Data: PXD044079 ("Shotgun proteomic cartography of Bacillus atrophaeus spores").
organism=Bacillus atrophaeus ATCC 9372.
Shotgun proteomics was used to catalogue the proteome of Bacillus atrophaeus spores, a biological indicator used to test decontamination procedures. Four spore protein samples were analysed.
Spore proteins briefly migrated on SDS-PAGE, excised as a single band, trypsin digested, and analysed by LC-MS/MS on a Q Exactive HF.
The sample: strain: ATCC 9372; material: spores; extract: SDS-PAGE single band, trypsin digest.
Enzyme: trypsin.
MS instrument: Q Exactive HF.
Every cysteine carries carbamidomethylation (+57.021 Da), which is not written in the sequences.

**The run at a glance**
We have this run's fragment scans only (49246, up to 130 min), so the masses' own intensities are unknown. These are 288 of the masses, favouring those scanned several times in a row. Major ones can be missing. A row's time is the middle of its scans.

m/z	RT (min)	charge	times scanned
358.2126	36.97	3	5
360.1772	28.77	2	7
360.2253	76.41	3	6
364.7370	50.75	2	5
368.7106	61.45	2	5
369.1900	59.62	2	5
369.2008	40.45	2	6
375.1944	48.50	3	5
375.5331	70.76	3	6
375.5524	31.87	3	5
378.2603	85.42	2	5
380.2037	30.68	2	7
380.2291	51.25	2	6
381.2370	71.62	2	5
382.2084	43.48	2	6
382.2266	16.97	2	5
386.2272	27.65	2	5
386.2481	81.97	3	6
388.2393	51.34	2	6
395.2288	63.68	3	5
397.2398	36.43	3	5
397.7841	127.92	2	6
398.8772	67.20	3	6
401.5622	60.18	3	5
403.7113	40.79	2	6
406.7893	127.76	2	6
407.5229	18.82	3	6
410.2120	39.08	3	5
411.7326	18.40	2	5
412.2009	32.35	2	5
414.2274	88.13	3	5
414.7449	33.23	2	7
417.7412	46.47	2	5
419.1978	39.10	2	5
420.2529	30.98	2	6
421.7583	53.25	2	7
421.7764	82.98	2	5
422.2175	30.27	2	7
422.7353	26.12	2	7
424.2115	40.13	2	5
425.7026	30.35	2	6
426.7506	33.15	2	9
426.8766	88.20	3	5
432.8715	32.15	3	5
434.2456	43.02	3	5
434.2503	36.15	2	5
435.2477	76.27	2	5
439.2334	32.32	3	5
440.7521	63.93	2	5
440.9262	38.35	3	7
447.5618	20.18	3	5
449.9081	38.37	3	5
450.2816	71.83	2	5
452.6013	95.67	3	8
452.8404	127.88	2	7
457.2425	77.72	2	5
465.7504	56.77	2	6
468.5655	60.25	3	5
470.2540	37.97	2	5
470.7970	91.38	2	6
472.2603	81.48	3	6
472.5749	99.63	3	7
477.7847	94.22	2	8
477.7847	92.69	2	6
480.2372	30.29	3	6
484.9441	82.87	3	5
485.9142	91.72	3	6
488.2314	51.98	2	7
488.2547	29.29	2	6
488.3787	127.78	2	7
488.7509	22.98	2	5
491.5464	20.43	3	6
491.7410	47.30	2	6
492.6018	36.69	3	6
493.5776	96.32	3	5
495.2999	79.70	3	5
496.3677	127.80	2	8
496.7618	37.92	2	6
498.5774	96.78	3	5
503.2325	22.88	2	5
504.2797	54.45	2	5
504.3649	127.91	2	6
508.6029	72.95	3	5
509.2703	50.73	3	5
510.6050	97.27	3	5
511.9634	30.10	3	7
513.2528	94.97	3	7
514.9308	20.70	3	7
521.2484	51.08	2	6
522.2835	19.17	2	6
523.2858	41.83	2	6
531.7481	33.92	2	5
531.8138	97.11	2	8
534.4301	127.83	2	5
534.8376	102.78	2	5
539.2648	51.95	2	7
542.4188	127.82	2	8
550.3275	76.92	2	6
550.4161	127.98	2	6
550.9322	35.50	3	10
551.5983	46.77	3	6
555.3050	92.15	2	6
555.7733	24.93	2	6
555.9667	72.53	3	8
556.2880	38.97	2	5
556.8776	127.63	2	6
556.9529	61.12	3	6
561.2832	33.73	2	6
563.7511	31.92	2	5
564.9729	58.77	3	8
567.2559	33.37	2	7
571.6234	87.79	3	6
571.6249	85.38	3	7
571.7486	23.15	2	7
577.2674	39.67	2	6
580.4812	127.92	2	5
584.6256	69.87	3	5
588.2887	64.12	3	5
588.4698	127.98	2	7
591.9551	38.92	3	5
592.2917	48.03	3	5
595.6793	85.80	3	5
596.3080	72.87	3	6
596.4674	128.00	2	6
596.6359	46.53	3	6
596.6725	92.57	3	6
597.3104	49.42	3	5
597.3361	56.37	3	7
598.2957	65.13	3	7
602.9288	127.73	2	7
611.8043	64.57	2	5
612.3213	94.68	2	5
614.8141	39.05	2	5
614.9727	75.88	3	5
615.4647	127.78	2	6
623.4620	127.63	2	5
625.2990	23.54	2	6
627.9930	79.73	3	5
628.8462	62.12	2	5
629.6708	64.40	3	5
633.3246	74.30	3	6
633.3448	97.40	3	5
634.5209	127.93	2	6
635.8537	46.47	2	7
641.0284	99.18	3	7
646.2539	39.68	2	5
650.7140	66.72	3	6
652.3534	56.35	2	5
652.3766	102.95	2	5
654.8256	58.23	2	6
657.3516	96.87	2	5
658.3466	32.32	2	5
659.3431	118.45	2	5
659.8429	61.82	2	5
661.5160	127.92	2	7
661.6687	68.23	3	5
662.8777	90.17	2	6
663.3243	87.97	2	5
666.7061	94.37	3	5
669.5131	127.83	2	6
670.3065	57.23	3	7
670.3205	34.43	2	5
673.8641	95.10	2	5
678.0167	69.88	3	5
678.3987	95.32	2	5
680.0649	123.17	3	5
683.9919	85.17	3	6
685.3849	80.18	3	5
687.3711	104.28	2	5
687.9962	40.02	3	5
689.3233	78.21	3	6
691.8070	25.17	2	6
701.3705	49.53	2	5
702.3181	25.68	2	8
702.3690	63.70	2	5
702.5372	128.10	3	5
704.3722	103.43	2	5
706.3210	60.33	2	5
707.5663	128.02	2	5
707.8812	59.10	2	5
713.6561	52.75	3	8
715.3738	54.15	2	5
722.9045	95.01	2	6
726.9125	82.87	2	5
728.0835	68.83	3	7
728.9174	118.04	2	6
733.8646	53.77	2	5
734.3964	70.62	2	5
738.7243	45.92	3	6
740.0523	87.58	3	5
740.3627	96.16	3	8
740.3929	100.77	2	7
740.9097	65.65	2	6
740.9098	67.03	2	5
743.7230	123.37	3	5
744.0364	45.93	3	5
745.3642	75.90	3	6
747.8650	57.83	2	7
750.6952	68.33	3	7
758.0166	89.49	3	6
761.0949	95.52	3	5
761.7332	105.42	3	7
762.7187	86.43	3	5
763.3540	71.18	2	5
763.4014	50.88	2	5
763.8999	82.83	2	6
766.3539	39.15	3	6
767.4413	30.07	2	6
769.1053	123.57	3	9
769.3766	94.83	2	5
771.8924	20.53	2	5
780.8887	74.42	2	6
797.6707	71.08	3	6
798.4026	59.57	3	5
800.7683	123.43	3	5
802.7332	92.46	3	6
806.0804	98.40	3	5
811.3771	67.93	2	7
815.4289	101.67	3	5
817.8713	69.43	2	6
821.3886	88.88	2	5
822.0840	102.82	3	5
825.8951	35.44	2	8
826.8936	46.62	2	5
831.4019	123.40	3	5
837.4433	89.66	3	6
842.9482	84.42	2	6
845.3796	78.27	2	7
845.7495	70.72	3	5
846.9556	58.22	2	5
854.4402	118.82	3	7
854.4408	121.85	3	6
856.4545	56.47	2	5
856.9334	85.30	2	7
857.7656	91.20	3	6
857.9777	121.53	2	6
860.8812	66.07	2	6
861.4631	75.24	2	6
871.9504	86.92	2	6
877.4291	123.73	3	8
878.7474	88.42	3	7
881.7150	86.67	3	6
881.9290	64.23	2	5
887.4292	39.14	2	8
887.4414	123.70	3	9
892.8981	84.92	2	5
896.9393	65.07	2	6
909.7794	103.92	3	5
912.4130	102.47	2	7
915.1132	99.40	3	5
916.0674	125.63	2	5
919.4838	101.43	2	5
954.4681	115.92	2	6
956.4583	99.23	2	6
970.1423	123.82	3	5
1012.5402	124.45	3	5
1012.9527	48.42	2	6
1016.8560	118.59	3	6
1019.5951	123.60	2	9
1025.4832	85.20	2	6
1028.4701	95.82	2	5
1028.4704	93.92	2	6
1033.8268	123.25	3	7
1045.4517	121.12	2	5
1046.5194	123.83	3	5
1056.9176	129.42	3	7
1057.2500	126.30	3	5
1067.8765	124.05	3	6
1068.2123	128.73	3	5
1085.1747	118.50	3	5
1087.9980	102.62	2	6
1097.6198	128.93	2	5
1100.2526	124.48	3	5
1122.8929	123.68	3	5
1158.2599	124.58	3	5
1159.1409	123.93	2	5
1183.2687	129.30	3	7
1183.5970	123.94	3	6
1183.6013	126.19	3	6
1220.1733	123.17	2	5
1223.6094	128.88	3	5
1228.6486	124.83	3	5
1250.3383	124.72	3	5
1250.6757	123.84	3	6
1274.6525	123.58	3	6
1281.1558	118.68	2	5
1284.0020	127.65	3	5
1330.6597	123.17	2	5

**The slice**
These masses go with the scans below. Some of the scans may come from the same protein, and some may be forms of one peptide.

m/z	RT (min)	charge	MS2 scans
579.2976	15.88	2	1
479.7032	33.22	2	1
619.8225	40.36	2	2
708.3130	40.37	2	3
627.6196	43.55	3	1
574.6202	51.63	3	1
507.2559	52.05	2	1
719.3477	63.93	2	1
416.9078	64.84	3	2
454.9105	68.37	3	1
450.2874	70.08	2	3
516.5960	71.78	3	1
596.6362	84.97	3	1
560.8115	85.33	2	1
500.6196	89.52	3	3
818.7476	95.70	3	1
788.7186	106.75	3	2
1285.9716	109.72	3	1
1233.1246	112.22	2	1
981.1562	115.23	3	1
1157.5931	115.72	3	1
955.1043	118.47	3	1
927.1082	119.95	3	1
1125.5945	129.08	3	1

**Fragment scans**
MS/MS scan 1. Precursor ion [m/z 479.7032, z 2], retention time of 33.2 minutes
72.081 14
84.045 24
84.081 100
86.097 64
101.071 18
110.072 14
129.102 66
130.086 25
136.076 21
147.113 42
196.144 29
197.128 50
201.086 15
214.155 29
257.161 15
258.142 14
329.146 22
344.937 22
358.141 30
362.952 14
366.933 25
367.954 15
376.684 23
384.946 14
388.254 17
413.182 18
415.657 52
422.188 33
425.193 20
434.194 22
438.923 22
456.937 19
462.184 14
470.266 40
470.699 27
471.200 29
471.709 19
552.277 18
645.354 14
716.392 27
Matched peaks: no assignments
Candidate peptides: not identified

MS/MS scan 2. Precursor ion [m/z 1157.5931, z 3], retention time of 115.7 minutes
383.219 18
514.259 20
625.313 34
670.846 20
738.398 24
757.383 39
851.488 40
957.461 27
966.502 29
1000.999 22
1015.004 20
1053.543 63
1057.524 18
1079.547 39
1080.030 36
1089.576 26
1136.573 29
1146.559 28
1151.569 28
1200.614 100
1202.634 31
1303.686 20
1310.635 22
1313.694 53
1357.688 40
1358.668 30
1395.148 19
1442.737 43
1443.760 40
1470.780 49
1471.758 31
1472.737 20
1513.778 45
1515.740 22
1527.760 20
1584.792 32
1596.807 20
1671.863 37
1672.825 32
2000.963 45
Matched peaks: 383.219 -> y3, 514.259 -> b4, 625.313 -> y6, 670.846 -> b12-NH3 2+, 738.398 -> y7, 757.383 -> b6, 851.488 -> y8, 957.461 -> b8, 966.502 -> y9, 1000.999 -> y20 2+, 1015.004 -> b20 2+, 1053.543 -> y10, 1057.524 -> y21 2+, 1079.547 -> b21 2+, 1151.569 -> precursor-H2O 3+, 1200.614 -> y11, 1310.635 -> b25 2+, 1313.694 -> y12, 1357.688 -> b12, 1358.668 -> b26-NH3 2+, 1442.737 -> y13, 1470.780 -> b13, 1471.758 -> b28-H2O 2+, 1513.778 -> y14, 1584.792 -> y15, 1596.807 -> b15-H2O, 1671.863 -> b16, 2000.963 -> y20
Candidate peptides:
1. RDELKDAESITVIGSGQSAAEIFSDLLNGAAHR [secure]

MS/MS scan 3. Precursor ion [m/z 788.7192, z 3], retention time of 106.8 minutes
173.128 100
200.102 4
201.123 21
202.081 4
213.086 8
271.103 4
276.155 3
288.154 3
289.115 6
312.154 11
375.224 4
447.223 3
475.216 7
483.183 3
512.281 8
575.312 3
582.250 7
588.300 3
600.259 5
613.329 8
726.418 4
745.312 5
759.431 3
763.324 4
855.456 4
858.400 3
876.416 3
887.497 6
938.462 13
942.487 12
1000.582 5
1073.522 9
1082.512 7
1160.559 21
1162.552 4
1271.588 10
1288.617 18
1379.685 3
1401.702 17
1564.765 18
Matched peaks: 173.128 -> a2, 201.123 -> b2, 202.081 -> internal SGG, 213.086 -> internal PD, 276.155 -> y2, 288.154 -> b3, 289.115 -> internal SGGS, 312.154 -> internal PDV, 375.224 -> y3, 475.216 -> internal PDVY, 512.281 -> y4, 588.300 -> internal PDVYI, 613.329 -> y5, 726.418 -> y6, 855.456 -> y7, 938.462 -> y16 2+, 942.487 -> y8, 1073.522 -> y9, 1082.512 -> y20 2+, 1160.559 -> y10, 1271.588 -> y11-NH3, 1288.617 -> y11, 1401.702 -> y12, 1564.765 -> y13
Candidate peptides:
1. SISGGSPDVYIQSMSELTHVEK [secure]

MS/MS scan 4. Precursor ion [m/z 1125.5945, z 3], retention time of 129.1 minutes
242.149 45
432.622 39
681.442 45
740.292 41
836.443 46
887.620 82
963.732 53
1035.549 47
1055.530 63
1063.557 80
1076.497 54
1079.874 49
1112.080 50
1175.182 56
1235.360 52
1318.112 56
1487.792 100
Matched peaks: no assignments
Candidate peptides: unidentified

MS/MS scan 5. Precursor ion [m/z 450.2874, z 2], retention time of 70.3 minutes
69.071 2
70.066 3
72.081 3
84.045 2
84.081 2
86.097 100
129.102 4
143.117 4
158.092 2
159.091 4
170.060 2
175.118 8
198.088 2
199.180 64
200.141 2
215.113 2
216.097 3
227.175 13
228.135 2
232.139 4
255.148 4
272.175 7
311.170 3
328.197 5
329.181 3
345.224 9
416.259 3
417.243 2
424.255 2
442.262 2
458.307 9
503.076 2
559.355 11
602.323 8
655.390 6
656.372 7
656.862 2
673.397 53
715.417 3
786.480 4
Matched peaks: 86.097 -> imm L/I, 158.092 -> y1-NH3, 175.118 -> y1, 198.088 -> internal NT-H2O, 199.180 -> a2, 215.113 -> y2-NH3, 216.097 -> internal NT, 227.175 -> b2, 228.135 -> internal IN, 232.139 -> y2, 311.170 -> internal INT-H2O, 328.197 -> y3-NH3, 329.181 -> internal INT, 345.224 -> y3, 424.255 -> b4-H2O, 442.262 -> b4, 458.307 -> y4, 559.355 -> y5, 655.390 -> y6-H2O, 656.372 -> y6-NH3, 673.397 -> y6, 786.480 -> y7
Candidate peptides:
1. IINTILGR [secure]

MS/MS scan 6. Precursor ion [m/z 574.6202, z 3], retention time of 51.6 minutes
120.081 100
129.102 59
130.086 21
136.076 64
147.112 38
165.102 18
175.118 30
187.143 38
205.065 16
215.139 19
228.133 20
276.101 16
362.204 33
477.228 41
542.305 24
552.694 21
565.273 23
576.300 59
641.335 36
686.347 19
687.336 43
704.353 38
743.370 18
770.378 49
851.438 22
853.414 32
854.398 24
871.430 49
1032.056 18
Matched peaks: 120.081 -> imm F, 129.102 -> y1-H2O, 130.086 -> y1-NH3, 147.112 -> y1, 228.133 -> internal QV, 362.204 -> y3, 477.228 -> y4, 565.273 -> b9-NH3 2+, 576.300 -> y5, 641.335 -> b5, 686.347 -> y6-H2O, 687.336 -> y6-NH3, 704.353 -> y6, 770.378 -> b6, 851.438 -> y7, 853.414 -> b7-H2O, 854.398 -> b7-NH3, 871.430 -> b7
Candidate peptides:
1. QRQLDETFQVDSQK [secure]

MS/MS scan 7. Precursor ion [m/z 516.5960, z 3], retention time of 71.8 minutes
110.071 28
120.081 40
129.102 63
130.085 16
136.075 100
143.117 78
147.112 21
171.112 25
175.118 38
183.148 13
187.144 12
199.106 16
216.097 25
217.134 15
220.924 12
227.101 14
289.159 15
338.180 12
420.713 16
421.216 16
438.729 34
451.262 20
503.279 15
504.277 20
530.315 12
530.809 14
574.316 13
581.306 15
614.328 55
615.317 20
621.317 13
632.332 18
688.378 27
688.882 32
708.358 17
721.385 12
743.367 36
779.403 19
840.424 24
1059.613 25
Matched peaks: 136.075 -> imm Y, 175.118 -> y1, 227.101 -> b2-NH3, 338.180 -> y2, 420.713 -> y6 2+, 421.216 -> y6 2+ 13C, 451.262 -> y3, 614.328 -> y4, 621.317 -> b5, 708.358 -> b6, 743.367 -> y5, 840.424 -> y6
Candidate peptides:
1. KDTIYSPEYLYR [secure]
Likely interfering peptide: AVTNTPIKFAGLGEK/3 at m/z 515.96, with 147.112 -> y1, 171.112 -> b2, 503.279 -> y5, 574.316 -> y6, 721.385 -> y7, 1059.613 -> y10

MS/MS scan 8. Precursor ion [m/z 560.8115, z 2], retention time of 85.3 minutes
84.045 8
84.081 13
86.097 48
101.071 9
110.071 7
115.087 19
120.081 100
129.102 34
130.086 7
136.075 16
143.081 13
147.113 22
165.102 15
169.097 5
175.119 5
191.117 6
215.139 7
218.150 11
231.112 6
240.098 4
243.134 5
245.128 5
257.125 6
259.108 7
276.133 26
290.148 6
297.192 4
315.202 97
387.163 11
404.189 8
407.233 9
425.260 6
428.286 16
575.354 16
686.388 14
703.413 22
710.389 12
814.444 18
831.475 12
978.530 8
Matched peaks: 84.045 -> imm Q-NH3, 84.081 -> imm K-NH3, 86.097 -> imm L/I, 101.071 -> imm Q, 115.087 -> a2, 120.081 -> imm F, 129.102 -> y1-H2O, 130.086 -> y1-NH3, 143.081 -> b2, 147.113 -> y1, 169.097 -> internal PA, 218.150 -> y2, 257.125 -> internal QQ, 276.133 -> internal FQ, 290.148 -> b3, 297.192 -> y3-H2O, 315.202 -> y3, 428.286 -> y4, 575.354 -> y5, 686.388 -> y6-NH3, 703.413 -> y6, 814.444 -> y7-NH3, 831.475 -> y7, 978.530 -> y8
Candidate peptides:
1. AAFQQFLPAK [secure]

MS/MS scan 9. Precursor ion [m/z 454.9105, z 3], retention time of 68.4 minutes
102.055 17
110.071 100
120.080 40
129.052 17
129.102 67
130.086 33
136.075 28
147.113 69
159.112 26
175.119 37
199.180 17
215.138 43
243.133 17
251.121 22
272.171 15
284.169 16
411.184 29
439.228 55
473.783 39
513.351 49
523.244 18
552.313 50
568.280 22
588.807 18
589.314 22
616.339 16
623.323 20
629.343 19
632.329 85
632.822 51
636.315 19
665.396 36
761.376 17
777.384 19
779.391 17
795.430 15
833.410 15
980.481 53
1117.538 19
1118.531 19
Matched peaks: 110.071 -> imm H, 120.080 -> imm F, 129.102 -> y1-H2O, 130.086 -> y1-NH3, 147.113 -> y1, 159.112 -> a2, 284.169 -> y2, 473.783 -> y7 2+, 588.807 -> y9 2+, 589.314 -> y9 2+ 13C, 623.323 -> y10-H2O 2+, 632.329 -> y10 2+, 833.410 -> b7
Candidate peptides:
1. VSDDFRLVFHK [secure]

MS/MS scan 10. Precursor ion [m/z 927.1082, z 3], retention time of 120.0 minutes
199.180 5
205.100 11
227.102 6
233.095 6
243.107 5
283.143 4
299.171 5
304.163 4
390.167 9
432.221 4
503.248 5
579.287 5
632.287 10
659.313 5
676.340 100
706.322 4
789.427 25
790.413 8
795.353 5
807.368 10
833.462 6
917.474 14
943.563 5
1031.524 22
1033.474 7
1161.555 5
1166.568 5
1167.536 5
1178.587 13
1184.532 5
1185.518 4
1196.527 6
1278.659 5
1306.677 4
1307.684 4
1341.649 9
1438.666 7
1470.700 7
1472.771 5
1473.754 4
Matched peaks: 227.102 -> internal PE, 243.107 -> internal NQ, 299.171 -> b3, 304.163 -> y2, 390.167 -> internal PEY, 432.221 -> y3, 503.248 -> internal PEYI, 579.287 -> y4, 659.313 -> y5-NH3, 676.340 -> y5, 706.322 -> b6, 789.427 -> y6, 795.353 -> internal PEYIEY, 807.368 -> b7, 917.474 -> y7, 1031.524 -> y8, 1033.474 -> b9, 1161.555 -> y9-NH3, 1167.536 -> y18-H2O 2+, 1178.587 -> y9, 1196.527 -> b10, 1341.649 -> y10, 1438.666 -> b12, 1470.700 -> y11
Candidate peptides:
1. LGQEMFTPEYIEYFNQLPFQER [secure]

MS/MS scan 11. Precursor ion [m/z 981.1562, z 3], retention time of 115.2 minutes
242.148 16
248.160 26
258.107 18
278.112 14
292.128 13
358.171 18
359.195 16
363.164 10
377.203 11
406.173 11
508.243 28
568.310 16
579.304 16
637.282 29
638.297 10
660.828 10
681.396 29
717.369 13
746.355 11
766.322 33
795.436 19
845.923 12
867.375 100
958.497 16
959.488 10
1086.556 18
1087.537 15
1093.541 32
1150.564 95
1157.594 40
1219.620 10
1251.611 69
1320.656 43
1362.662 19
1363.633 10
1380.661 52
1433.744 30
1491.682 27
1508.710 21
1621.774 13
Matched peaks: 242.148 -> internal LQ, 248.160 -> y2, 258.107 -> internal QE, 278.112 -> internal NY, 292.128 -> internal YQ, 358.171 -> b3, 359.195 -> y3-H2O, 363.164 -> internal YQA, 377.203 -> y3, 406.173 -> internal NYQ, 508.243 -> y4, 568.310 -> b5, 579.304 -> b10 2+, 637.282 -> y5, 660.828 -> b11 2+, 681.396 -> b6, 717.369 -> b12 2+, 766.322 -> y6, 795.436 -> b7, 845.923 -> b14 2+, 867.375 -> y7, 958.497 -> b8, 1086.556 -> b9, 1093.541 -> y9, 1150.564 -> y10, 1157.594 -> b10, 1251.611 -> y11, 1320.656 -> b11, 1363.633 -> y12-NH3, 1380.661 -> y12, 1433.744 -> b12, 1491.682 -> y13-NH3, 1508.710 -> y13
Candidate peptides:
1. KNDPLLNYQAYLQETGLLTEEMETK [secure]

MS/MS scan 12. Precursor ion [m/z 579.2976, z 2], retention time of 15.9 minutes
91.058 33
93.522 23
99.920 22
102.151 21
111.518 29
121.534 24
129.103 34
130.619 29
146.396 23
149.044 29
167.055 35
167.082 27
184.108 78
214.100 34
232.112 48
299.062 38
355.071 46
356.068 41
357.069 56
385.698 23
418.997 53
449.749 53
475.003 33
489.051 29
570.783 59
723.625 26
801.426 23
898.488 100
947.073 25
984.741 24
Matched peaks: 129.103 -> y1-H2O, 232.112 -> a2, 449.749 -> y8 2+, 570.783 -> precursor-NH3 2+, 801.426 -> y7, 898.488 -> y8
Candidate peptides:
1. QMPGHFGQKK [uncertain]

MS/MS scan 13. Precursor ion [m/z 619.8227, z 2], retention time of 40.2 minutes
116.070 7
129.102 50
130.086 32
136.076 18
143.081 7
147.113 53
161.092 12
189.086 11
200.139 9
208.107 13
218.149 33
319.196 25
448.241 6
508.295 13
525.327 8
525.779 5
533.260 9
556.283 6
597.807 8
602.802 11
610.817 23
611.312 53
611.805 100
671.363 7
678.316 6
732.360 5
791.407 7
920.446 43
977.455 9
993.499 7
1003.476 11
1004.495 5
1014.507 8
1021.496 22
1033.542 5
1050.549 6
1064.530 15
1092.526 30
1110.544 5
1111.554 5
Matched peaks: 129.102 -> y1-H2O, 130.086 -> y1-NH3, 147.113 -> y1, 161.092 -> a2, 189.086 -> b2, 200.139 -> y2-H2O, 218.149 -> y2, 319.196 -> y3, 448.241 -> y4, 525.779 -> y9 2+, 610.817 -> precursor-H2O 2+, 611.312 -> precursor-NH3 2+, 678.316 -> b6, 791.407 -> b7, 920.446 -> b8, 993.499 -> a9, 1003.476 -> b9-H2O, 1021.496 -> b9, 1033.542 -> y9-NH3, 1050.549 -> y9, 1064.530 -> a10, 1092.526 -> b10
Candidate peptides:
1. STGFRELETAK [secure]

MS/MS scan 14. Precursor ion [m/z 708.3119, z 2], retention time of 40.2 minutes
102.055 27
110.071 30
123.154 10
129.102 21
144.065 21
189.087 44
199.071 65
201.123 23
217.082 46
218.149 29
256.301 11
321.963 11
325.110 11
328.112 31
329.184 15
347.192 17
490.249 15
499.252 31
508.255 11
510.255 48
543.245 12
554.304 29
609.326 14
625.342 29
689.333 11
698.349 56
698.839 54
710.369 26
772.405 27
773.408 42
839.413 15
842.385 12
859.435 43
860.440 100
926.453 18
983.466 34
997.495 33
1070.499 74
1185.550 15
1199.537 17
Matched peaks: 102.055 -> imm E, 129.102 -> y1-H2O, 189.087 -> a2, 199.071 -> b2-H2O, 201.123 -> y2-NH3, 217.082 -> b2, 218.149 -> y2, 328.112 -> b3-H2O, 329.184 -> y3-H2O, 347.192 -> y3, 510.255 -> y4, 609.326 -> y5, 710.369 -> y6, 839.413 -> y7, 926.453 -> y8, 983.466 -> y9, 1070.499 -> y10, 1199.537 -> y11
Candidate peptides:
1. DTESGSETVYEAK [secure]
Likely interfering peptide: EVSTHSFAPGAGPR/2 at m/z 706.85, with 554.304 -> y6, 625.342 -> y7, 772.405 -> y8, 859.435 -> y9

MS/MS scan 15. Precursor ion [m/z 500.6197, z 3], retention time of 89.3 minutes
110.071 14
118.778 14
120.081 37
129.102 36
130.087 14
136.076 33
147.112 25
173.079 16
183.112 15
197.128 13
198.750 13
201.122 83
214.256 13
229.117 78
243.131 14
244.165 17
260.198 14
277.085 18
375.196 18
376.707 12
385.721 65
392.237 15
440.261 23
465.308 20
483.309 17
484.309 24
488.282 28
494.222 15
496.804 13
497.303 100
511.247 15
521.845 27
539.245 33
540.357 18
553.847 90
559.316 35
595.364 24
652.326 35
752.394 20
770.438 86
Matched peaks: 129.102 -> y1-H2O, 130.087 -> y1-NH3, 147.112 -> y1, 183.112 -> b2-H2O, 201.122 -> b2, 244.165 -> y4 2+, 260.198 -> y2
Candidate peptides:
1. SLDQVLDKNINLK [uncertain]

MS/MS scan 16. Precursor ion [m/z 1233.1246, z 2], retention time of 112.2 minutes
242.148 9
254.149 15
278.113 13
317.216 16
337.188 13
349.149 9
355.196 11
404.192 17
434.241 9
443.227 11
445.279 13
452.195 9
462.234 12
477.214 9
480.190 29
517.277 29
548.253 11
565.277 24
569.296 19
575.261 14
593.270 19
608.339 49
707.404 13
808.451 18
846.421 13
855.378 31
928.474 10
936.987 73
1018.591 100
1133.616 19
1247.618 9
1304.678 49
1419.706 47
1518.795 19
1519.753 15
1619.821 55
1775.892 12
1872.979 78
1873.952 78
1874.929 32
Matched peaks: 242.148 -> b3, 254.149 -> internal PGV, 278.113 -> internal GYG, 317.216 -> y3, 355.196 -> internal PGVT, 434.241 -> a5, 445.279 -> y4, 462.234 -> b5, 565.277 -> a6, 575.261 -> b6-H2O, 593.270 -> b6, 608.339 -> y5, 707.404 -> y6, 808.451 -> y7, 846.421 -> b9, 928.474 -> y18-NH3 2+, 936.987 -> y18 2+, 1018.591 -> y9, 1133.616 -> y10, 1304.678 -> y12, 1419.706 -> y13, 1518.795 -> y14, 1619.821 -> y15, 1775.892 -> y17, 1872.979 -> y18
Candidate peptides:
1. AIGYGMPGVTVDGNDPLTVYQAVK [secure]

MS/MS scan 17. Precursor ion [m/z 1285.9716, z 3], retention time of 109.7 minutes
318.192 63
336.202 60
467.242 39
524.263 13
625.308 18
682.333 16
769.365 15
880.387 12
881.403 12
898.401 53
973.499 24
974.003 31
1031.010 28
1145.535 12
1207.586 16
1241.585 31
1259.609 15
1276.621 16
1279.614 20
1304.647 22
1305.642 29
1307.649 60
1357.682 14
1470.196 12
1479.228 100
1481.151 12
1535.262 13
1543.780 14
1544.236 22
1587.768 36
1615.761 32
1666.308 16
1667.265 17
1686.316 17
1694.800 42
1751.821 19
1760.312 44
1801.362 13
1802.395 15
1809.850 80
Matched peaks: 318.192 -> b3-H2O, 336.202 -> b3, 467.242 -> b4, 524.263 -> b5, 625.308 -> b6, 682.333 -> b7, 769.365 -> b8, 880.387 -> b9-H2O, 898.401 -> b9, 973.499 -> y15 2+, 974.003 -> y15 2+ 13C, 1031.010 -> y16 2+, 1145.535 -> b21-H2O 2+, 1241.585 -> b12, 1279.614 -> precursor-H2O 3+, 1304.647 -> y10, 1305.642 -> y10 13C, 1307.649 -> y21 2+, 1479.228 -> y24 2+, 1535.262 -> y25-NH3 2+, 1543.780 -> y25 2+, 1615.761 -> y27 2+, 1666.308 -> y28 2+, 1686.316 -> y29-NH3 2+, 1694.800 -> y29 2+, 1751.821 -> y30-NH3 2+, 1801.362 -> y31-NH3 2+, 1809.850 -> y31 2+
Candidate peptides:
1. HVVMGTGSEPFVPVELDDELRKDTIYSPEYLYR via the M+1 peak [probable]

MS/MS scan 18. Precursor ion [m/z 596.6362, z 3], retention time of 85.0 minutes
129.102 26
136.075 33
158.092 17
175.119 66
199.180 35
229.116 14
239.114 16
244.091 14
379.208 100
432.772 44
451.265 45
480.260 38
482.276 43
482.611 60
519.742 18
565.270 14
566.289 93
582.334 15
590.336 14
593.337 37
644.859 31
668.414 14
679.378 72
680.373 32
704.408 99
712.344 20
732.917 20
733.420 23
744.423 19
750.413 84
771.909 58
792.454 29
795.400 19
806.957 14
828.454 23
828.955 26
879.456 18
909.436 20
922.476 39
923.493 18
Matched peaks: 136.075 -> imm Y, 158.092 -> y1-NH3, 175.119 -> y1, 229.116 -> internal ID, 239.114 -> b2, 244.091 -> internal NE, 451.265 -> y3, 480.260 -> b5, 519.742 -> b10 2+, 566.289 -> y4, 593.337 -> b6, 679.378 -> y5, 680.373 -> b7, 750.413 -> y6, 795.400 -> b8, 879.456 -> y7, 909.436 -> b9
Candidate peptides:
1. HTALGLSDNEAIDIYR [secure]
Likely interfering peptide: LIDRPIRPLFADGFR/3 at m/z 596.01, with 379.208 -> y3, 565.270 -> y5, 712.344 -> y6, 922.476 -> y8

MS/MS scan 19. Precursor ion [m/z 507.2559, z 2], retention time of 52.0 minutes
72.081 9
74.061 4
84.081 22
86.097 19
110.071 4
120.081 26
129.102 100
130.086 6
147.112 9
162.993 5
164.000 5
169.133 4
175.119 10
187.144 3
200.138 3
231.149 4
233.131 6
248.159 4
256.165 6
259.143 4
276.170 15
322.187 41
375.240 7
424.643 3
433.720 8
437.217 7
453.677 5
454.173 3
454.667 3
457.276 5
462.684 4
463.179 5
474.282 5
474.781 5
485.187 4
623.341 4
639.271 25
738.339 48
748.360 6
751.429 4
Matched peaks: 72.081 -> imm V, 84.081 -> imm K-NH3, 120.081 -> imm F, 175.119 -> y1, 259.143 -> b2-NH3, 276.170 -> b2, 322.187 -> y2, 375.240 -> b3, 433.720 -> y7 2+, 437.217 -> y3, 639.271 -> y5, 738.339 -> y6
Candidate peptides:
1. FKVSDDFR [secure]

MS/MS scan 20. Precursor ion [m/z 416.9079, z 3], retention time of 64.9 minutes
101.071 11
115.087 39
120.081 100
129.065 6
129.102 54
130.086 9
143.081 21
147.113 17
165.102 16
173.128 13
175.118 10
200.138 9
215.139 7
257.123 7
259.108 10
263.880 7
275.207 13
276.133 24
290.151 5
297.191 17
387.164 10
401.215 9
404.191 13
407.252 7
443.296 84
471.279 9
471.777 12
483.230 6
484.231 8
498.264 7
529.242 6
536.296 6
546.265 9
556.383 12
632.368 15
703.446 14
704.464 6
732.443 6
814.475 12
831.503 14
Compared with scan 8, this peptide measures about 128.09 Da heavier. The peaks in common include scan 8's b2, b3 and y1. Moved by the same mass: that scan's y3 to 443.296 (y4 here), y4 to 556.383 (y5 here), y5 to 703.446 (y6 here), y6 to 831.503 (y7 here).
Matched peaks: 101.071 -> imm Q, 115.087 -> a2, 120.081 -> imm F, 129.102 -> y1-H2O, 130.086 -> y1-NH3, 143.081 -> b2, 147.113 -> y1, 200.138 -> internal AK, 257.123 -> internal QQ, 275.207 -> y2, 276.133 -> internal FQ, 290.151 -> b3, 297.191 -> internal PAK, 404.191 -> internal FQQ, 443.296 -> y4, 471.777 -> y8-NH3 2+, 529.242 -> b5-NH3, 546.265 -> b5, 556.383 -> y5, 703.446 -> y6, 814.475 -> y7-NH3, 831.503 -> y7
Candidate peptides:
1. AAFQQFLPAKK [secure]

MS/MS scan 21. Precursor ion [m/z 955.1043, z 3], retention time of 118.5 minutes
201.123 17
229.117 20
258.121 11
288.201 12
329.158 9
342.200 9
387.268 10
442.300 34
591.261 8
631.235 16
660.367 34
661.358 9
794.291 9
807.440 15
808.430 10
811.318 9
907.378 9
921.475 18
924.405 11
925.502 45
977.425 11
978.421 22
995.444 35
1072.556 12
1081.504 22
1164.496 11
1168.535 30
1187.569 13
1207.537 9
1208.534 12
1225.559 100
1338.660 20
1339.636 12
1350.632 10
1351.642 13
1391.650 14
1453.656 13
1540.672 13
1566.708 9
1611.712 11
Matched peaks: 201.123 -> internal DI-CO, 229.117 -> internal DI, 258.121 -> internal AW, 288.201 -> y2, 329.158 -> internal AWA, 342.200 -> internal EVI, 387.268 -> y3, 631.235 -> b5-NH3, 660.367 -> y6, 794.291 -> b6-NH3, 807.440 -> y7, 811.318 -> b6, 907.378 -> b7-NH3, 921.475 -> y8, 924.405 -> b7, 977.425 -> b8-H2O, 978.421 -> b8-NH3, 995.444 -> b8, 1081.504 -> y9, 1164.496 -> b9-NH3, 1168.535 -> y10, 1207.537 -> y11-H2O, 1208.534 -> y11-NH3, 1225.559 -> y11, 1338.660 -> y12, 1453.656 -> y13, 1540.672 -> y14, 1611.712 -> y15
Candidate peptides:
1. QEFNEYLAWAASDIGSCNFGSEVIR [secure]

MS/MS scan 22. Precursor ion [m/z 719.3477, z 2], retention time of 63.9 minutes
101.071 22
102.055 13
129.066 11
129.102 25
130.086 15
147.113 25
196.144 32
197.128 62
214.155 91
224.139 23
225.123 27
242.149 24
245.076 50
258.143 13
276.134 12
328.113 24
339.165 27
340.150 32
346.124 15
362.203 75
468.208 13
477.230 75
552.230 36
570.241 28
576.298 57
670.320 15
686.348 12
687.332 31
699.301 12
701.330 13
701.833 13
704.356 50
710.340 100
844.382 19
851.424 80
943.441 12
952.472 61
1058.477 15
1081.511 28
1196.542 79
Relative to scan 6, this peptide measures about 284.16 Da lighter. Shared peaks include scan 6's y1, y3, y4, y5, y6 and y7.
Matched peaks: 101.071 -> a1, 102.055 -> imm E, 129.102 -> y1-H2O, 130.086 -> y1-NH3, 147.113 -> y1, 214.155 -> a2, 224.139 -> b2-H2O, 225.123 -> b2-NH3, 242.149 -> b2, 245.076 -> internal DE, 258.143 -> y2-NH3, 276.134 -> internal FQ, 328.113 -> internal DET-H2O, 339.165 -> b3-H2O, 340.150 -> b3-NH3, 346.124 -> internal DET, 362.203 -> y3, 468.208 -> b4-H2O, 477.230 -> y4, 570.241 -> b5-NH3, 576.298 -> y5, 686.348 -> y6-H2O, 687.332 -> y6-NH3, 704.356 -> y6, 710.340 -> precursor-H2O 2+, 844.382 -> b7-H2O, 851.424 -> y7, 952.472 -> y8, 1058.477 -> b9-H2O, 1081.511 -> y9, 1196.542 -> y10
Candidate peptides:
1. QLDETFQVDSQK [secure]

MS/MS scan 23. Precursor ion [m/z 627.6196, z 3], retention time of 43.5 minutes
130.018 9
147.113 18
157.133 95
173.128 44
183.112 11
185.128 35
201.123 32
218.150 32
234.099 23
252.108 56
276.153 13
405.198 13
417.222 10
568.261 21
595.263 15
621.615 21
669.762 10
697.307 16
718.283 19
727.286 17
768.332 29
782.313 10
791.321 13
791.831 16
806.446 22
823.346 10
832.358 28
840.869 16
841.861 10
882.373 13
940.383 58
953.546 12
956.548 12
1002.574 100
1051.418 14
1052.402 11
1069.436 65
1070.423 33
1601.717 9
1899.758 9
Matched peaks: 147.113 -> y1, 173.128 -> a2, 183.112 -> b2-H2O, 201.123 -> b2, 218.150 -> y2, 621.615 -> precursor-H2O 3+, 718.283 -> y13-H2O 2+, 727.286 -> y13 2+, 823.346 -> b15-H2O 2+, 832.358 -> b15 2+, 840.869 -> y15 2+
Candidate peptides:
1. VTVKDTESGSETVYEAK plus a calcium ion in place of two protons (+37.947 Da), site not determined [uncertain]

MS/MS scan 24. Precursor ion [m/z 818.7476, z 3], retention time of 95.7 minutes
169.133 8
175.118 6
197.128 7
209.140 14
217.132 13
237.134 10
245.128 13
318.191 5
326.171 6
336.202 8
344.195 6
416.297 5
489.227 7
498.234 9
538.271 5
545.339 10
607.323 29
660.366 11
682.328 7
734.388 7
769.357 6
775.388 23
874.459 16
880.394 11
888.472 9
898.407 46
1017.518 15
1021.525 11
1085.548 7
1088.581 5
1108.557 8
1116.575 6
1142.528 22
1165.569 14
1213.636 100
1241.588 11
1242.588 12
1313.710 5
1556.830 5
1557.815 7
Matched peaks: 169.133 -> internal VP-CO, 197.128 -> internal VP, 209.140 -> a2, 217.132 -> internal PF-CO, 237.134 -> b2, 245.128 -> internal PF, 318.191 -> b3-H2O, 326.171 -> internal PVE, 336.202 -> b3, 344.195 -> internal PFV, 416.297 -> y3, 489.227 -> b10-H2O 2+, 498.234 -> b10 2+, 545.339 -> y4, 607.323 -> y10 2+, 660.366 -> y5, 682.328 -> b7, 769.357 -> b8, 775.388 -> y6, 880.394 -> b9-H2O, 888.472 -> y7, 898.407 -> b9, 1017.518 -> y8, 1116.575 -> y9, 1142.528 -> b11, 1213.636 -> y10, 1241.588 -> b12, 1242.588 -> b12 13C, 1556.830 -> y13
Candidate peptides:
1. HVVMGTGSEPFVPVELDDELRK [secure]

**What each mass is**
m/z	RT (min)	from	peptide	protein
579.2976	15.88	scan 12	QMPGHFGQKK (uncertain)	2-oxoisovalerate dehydrogenase subunit alpha (A0ABM5LYH4), if the peptide is right
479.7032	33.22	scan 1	unknown	-
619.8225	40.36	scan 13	STGFRELETAK	L-lysine N6-monooxygenase MbtG (A0ABM5LUN7)
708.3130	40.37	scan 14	DTESGSETVYEAK	L-lysine N6-monooxygenase MbtG (A0ABM5LUN7)
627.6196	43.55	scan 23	VTVKDTESGSETVYEAK + a calcium ion in place of two protons (+37.947 Da) (site open) (only a guess)	L-lysine N6-monooxygenase MbtG (A0ABM5LUN7), if the peptide is right
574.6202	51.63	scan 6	QRQLDETFQVDSQK	L-lysine N6-monooxygenase MbtG (A0ABM5LUN7)
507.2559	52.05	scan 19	FKVSDDFR	L-lysine N6-monooxygenase MbtG (A0ABM5LUN7)
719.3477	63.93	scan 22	QLDETFQVDSQK	L-lysine N6-monooxygenase MbtG (A0ABM5LUN7)
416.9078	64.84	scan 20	AAFQQFLPAKK	L-lysine N6-monooxygenase MbtG (A0ABM5LUN7)
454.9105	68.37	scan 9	VSDDFRLVFHK	L-lysine N6-monooxygenase MbtG (A0ABM5LUN7)
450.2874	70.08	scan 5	IINTILGR	L-lysine N6-monooxygenase MbtG (A0ABM5LUN7)
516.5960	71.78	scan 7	KDTIYSPEYLYR	L-lysine N6-monooxygenase MbtG (A0ABM5LUN7)
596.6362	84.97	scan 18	HTALGLSDNEAIDIYR	2-oxoisovalerate dehydrogenase subunit alpha (A0ABM5LYH4)
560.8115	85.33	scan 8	AAFQQFLPAK	L-lysine N6-monooxygenase MbtG (A0ABM5LUN7)
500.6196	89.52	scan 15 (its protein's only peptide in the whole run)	SLDQVLDKNINLK (uncertain)	Penicillin-binding protein 4 (A0ABM5M0H4), if the peptide is right (rests on one peptide)
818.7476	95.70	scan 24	HVVMGTGSEPFVPVELDDELRK	L-lysine N6-monooxygenase MbtG (A0ABM5LUN7)
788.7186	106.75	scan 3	SISGGSPDVYIQSMSELTHVEK	L-lysine N6-monooxygenase MbtG (A0ABM5LUN7)
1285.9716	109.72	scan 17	HVVMGTGSEPFVPVELDDELRKDTIYSPEYLYR via the M+1 peak	L-lysine N6-monooxygenase MbtG (A0ABM5LUN7)
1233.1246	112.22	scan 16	AIGYGMPGVTVDGNDPLTVYQAVK	2-oxoisovalerate dehydrogenase subunit alpha (A0ABM5LYH4)
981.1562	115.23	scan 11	KNDPLLNYQAYLQETGLLTEEMETK	2-oxoisovalerate dehydrogenase subunit alpha (A0ABM5LYH4)
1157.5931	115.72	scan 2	RDELKDAESITVIGSGQSAAEIFSDLLNGAAHR	L-lysine N6-monooxygenase MbtG (A0ABM5LUN7)
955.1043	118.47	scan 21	QEFNEYLAWAASDIGSCNFGSEVIR	L-lysine N6-monooxygenase MbtG (A0ABM5LUN7)
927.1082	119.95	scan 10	LGQEMFTPEYIEYFNQLPFQER	L-lysine N6-monooxygenase MbtG (A0ABM5LUN7)
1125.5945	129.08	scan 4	unknown	-

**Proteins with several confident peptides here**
- Scans 2, 3, 5, 6, 7, 8, 9, 10, 13, 14, 17, 19, 20, 21, 22 and 24: 16 peptides of L-lysine N6-monooxygenase MbtG (BATR1942_02540, A0ABM5LUN7). These scans cover residues 94-118, 132-210, 220-252, 282-303, 314-327, 357-369, 402-409 and 418-428 of its 429 residues. Scan 23 may belong here too.
- Scans 11, 16 and 18: 3 peptides of 2-oxoisovalerate dehydrogenase subunit alpha (BATR1942_10330, A0ABM5LYH4). These scans cover residues 6-21, 204-227 and 272-296 of its 330 residues. Scan 12 may belong here too.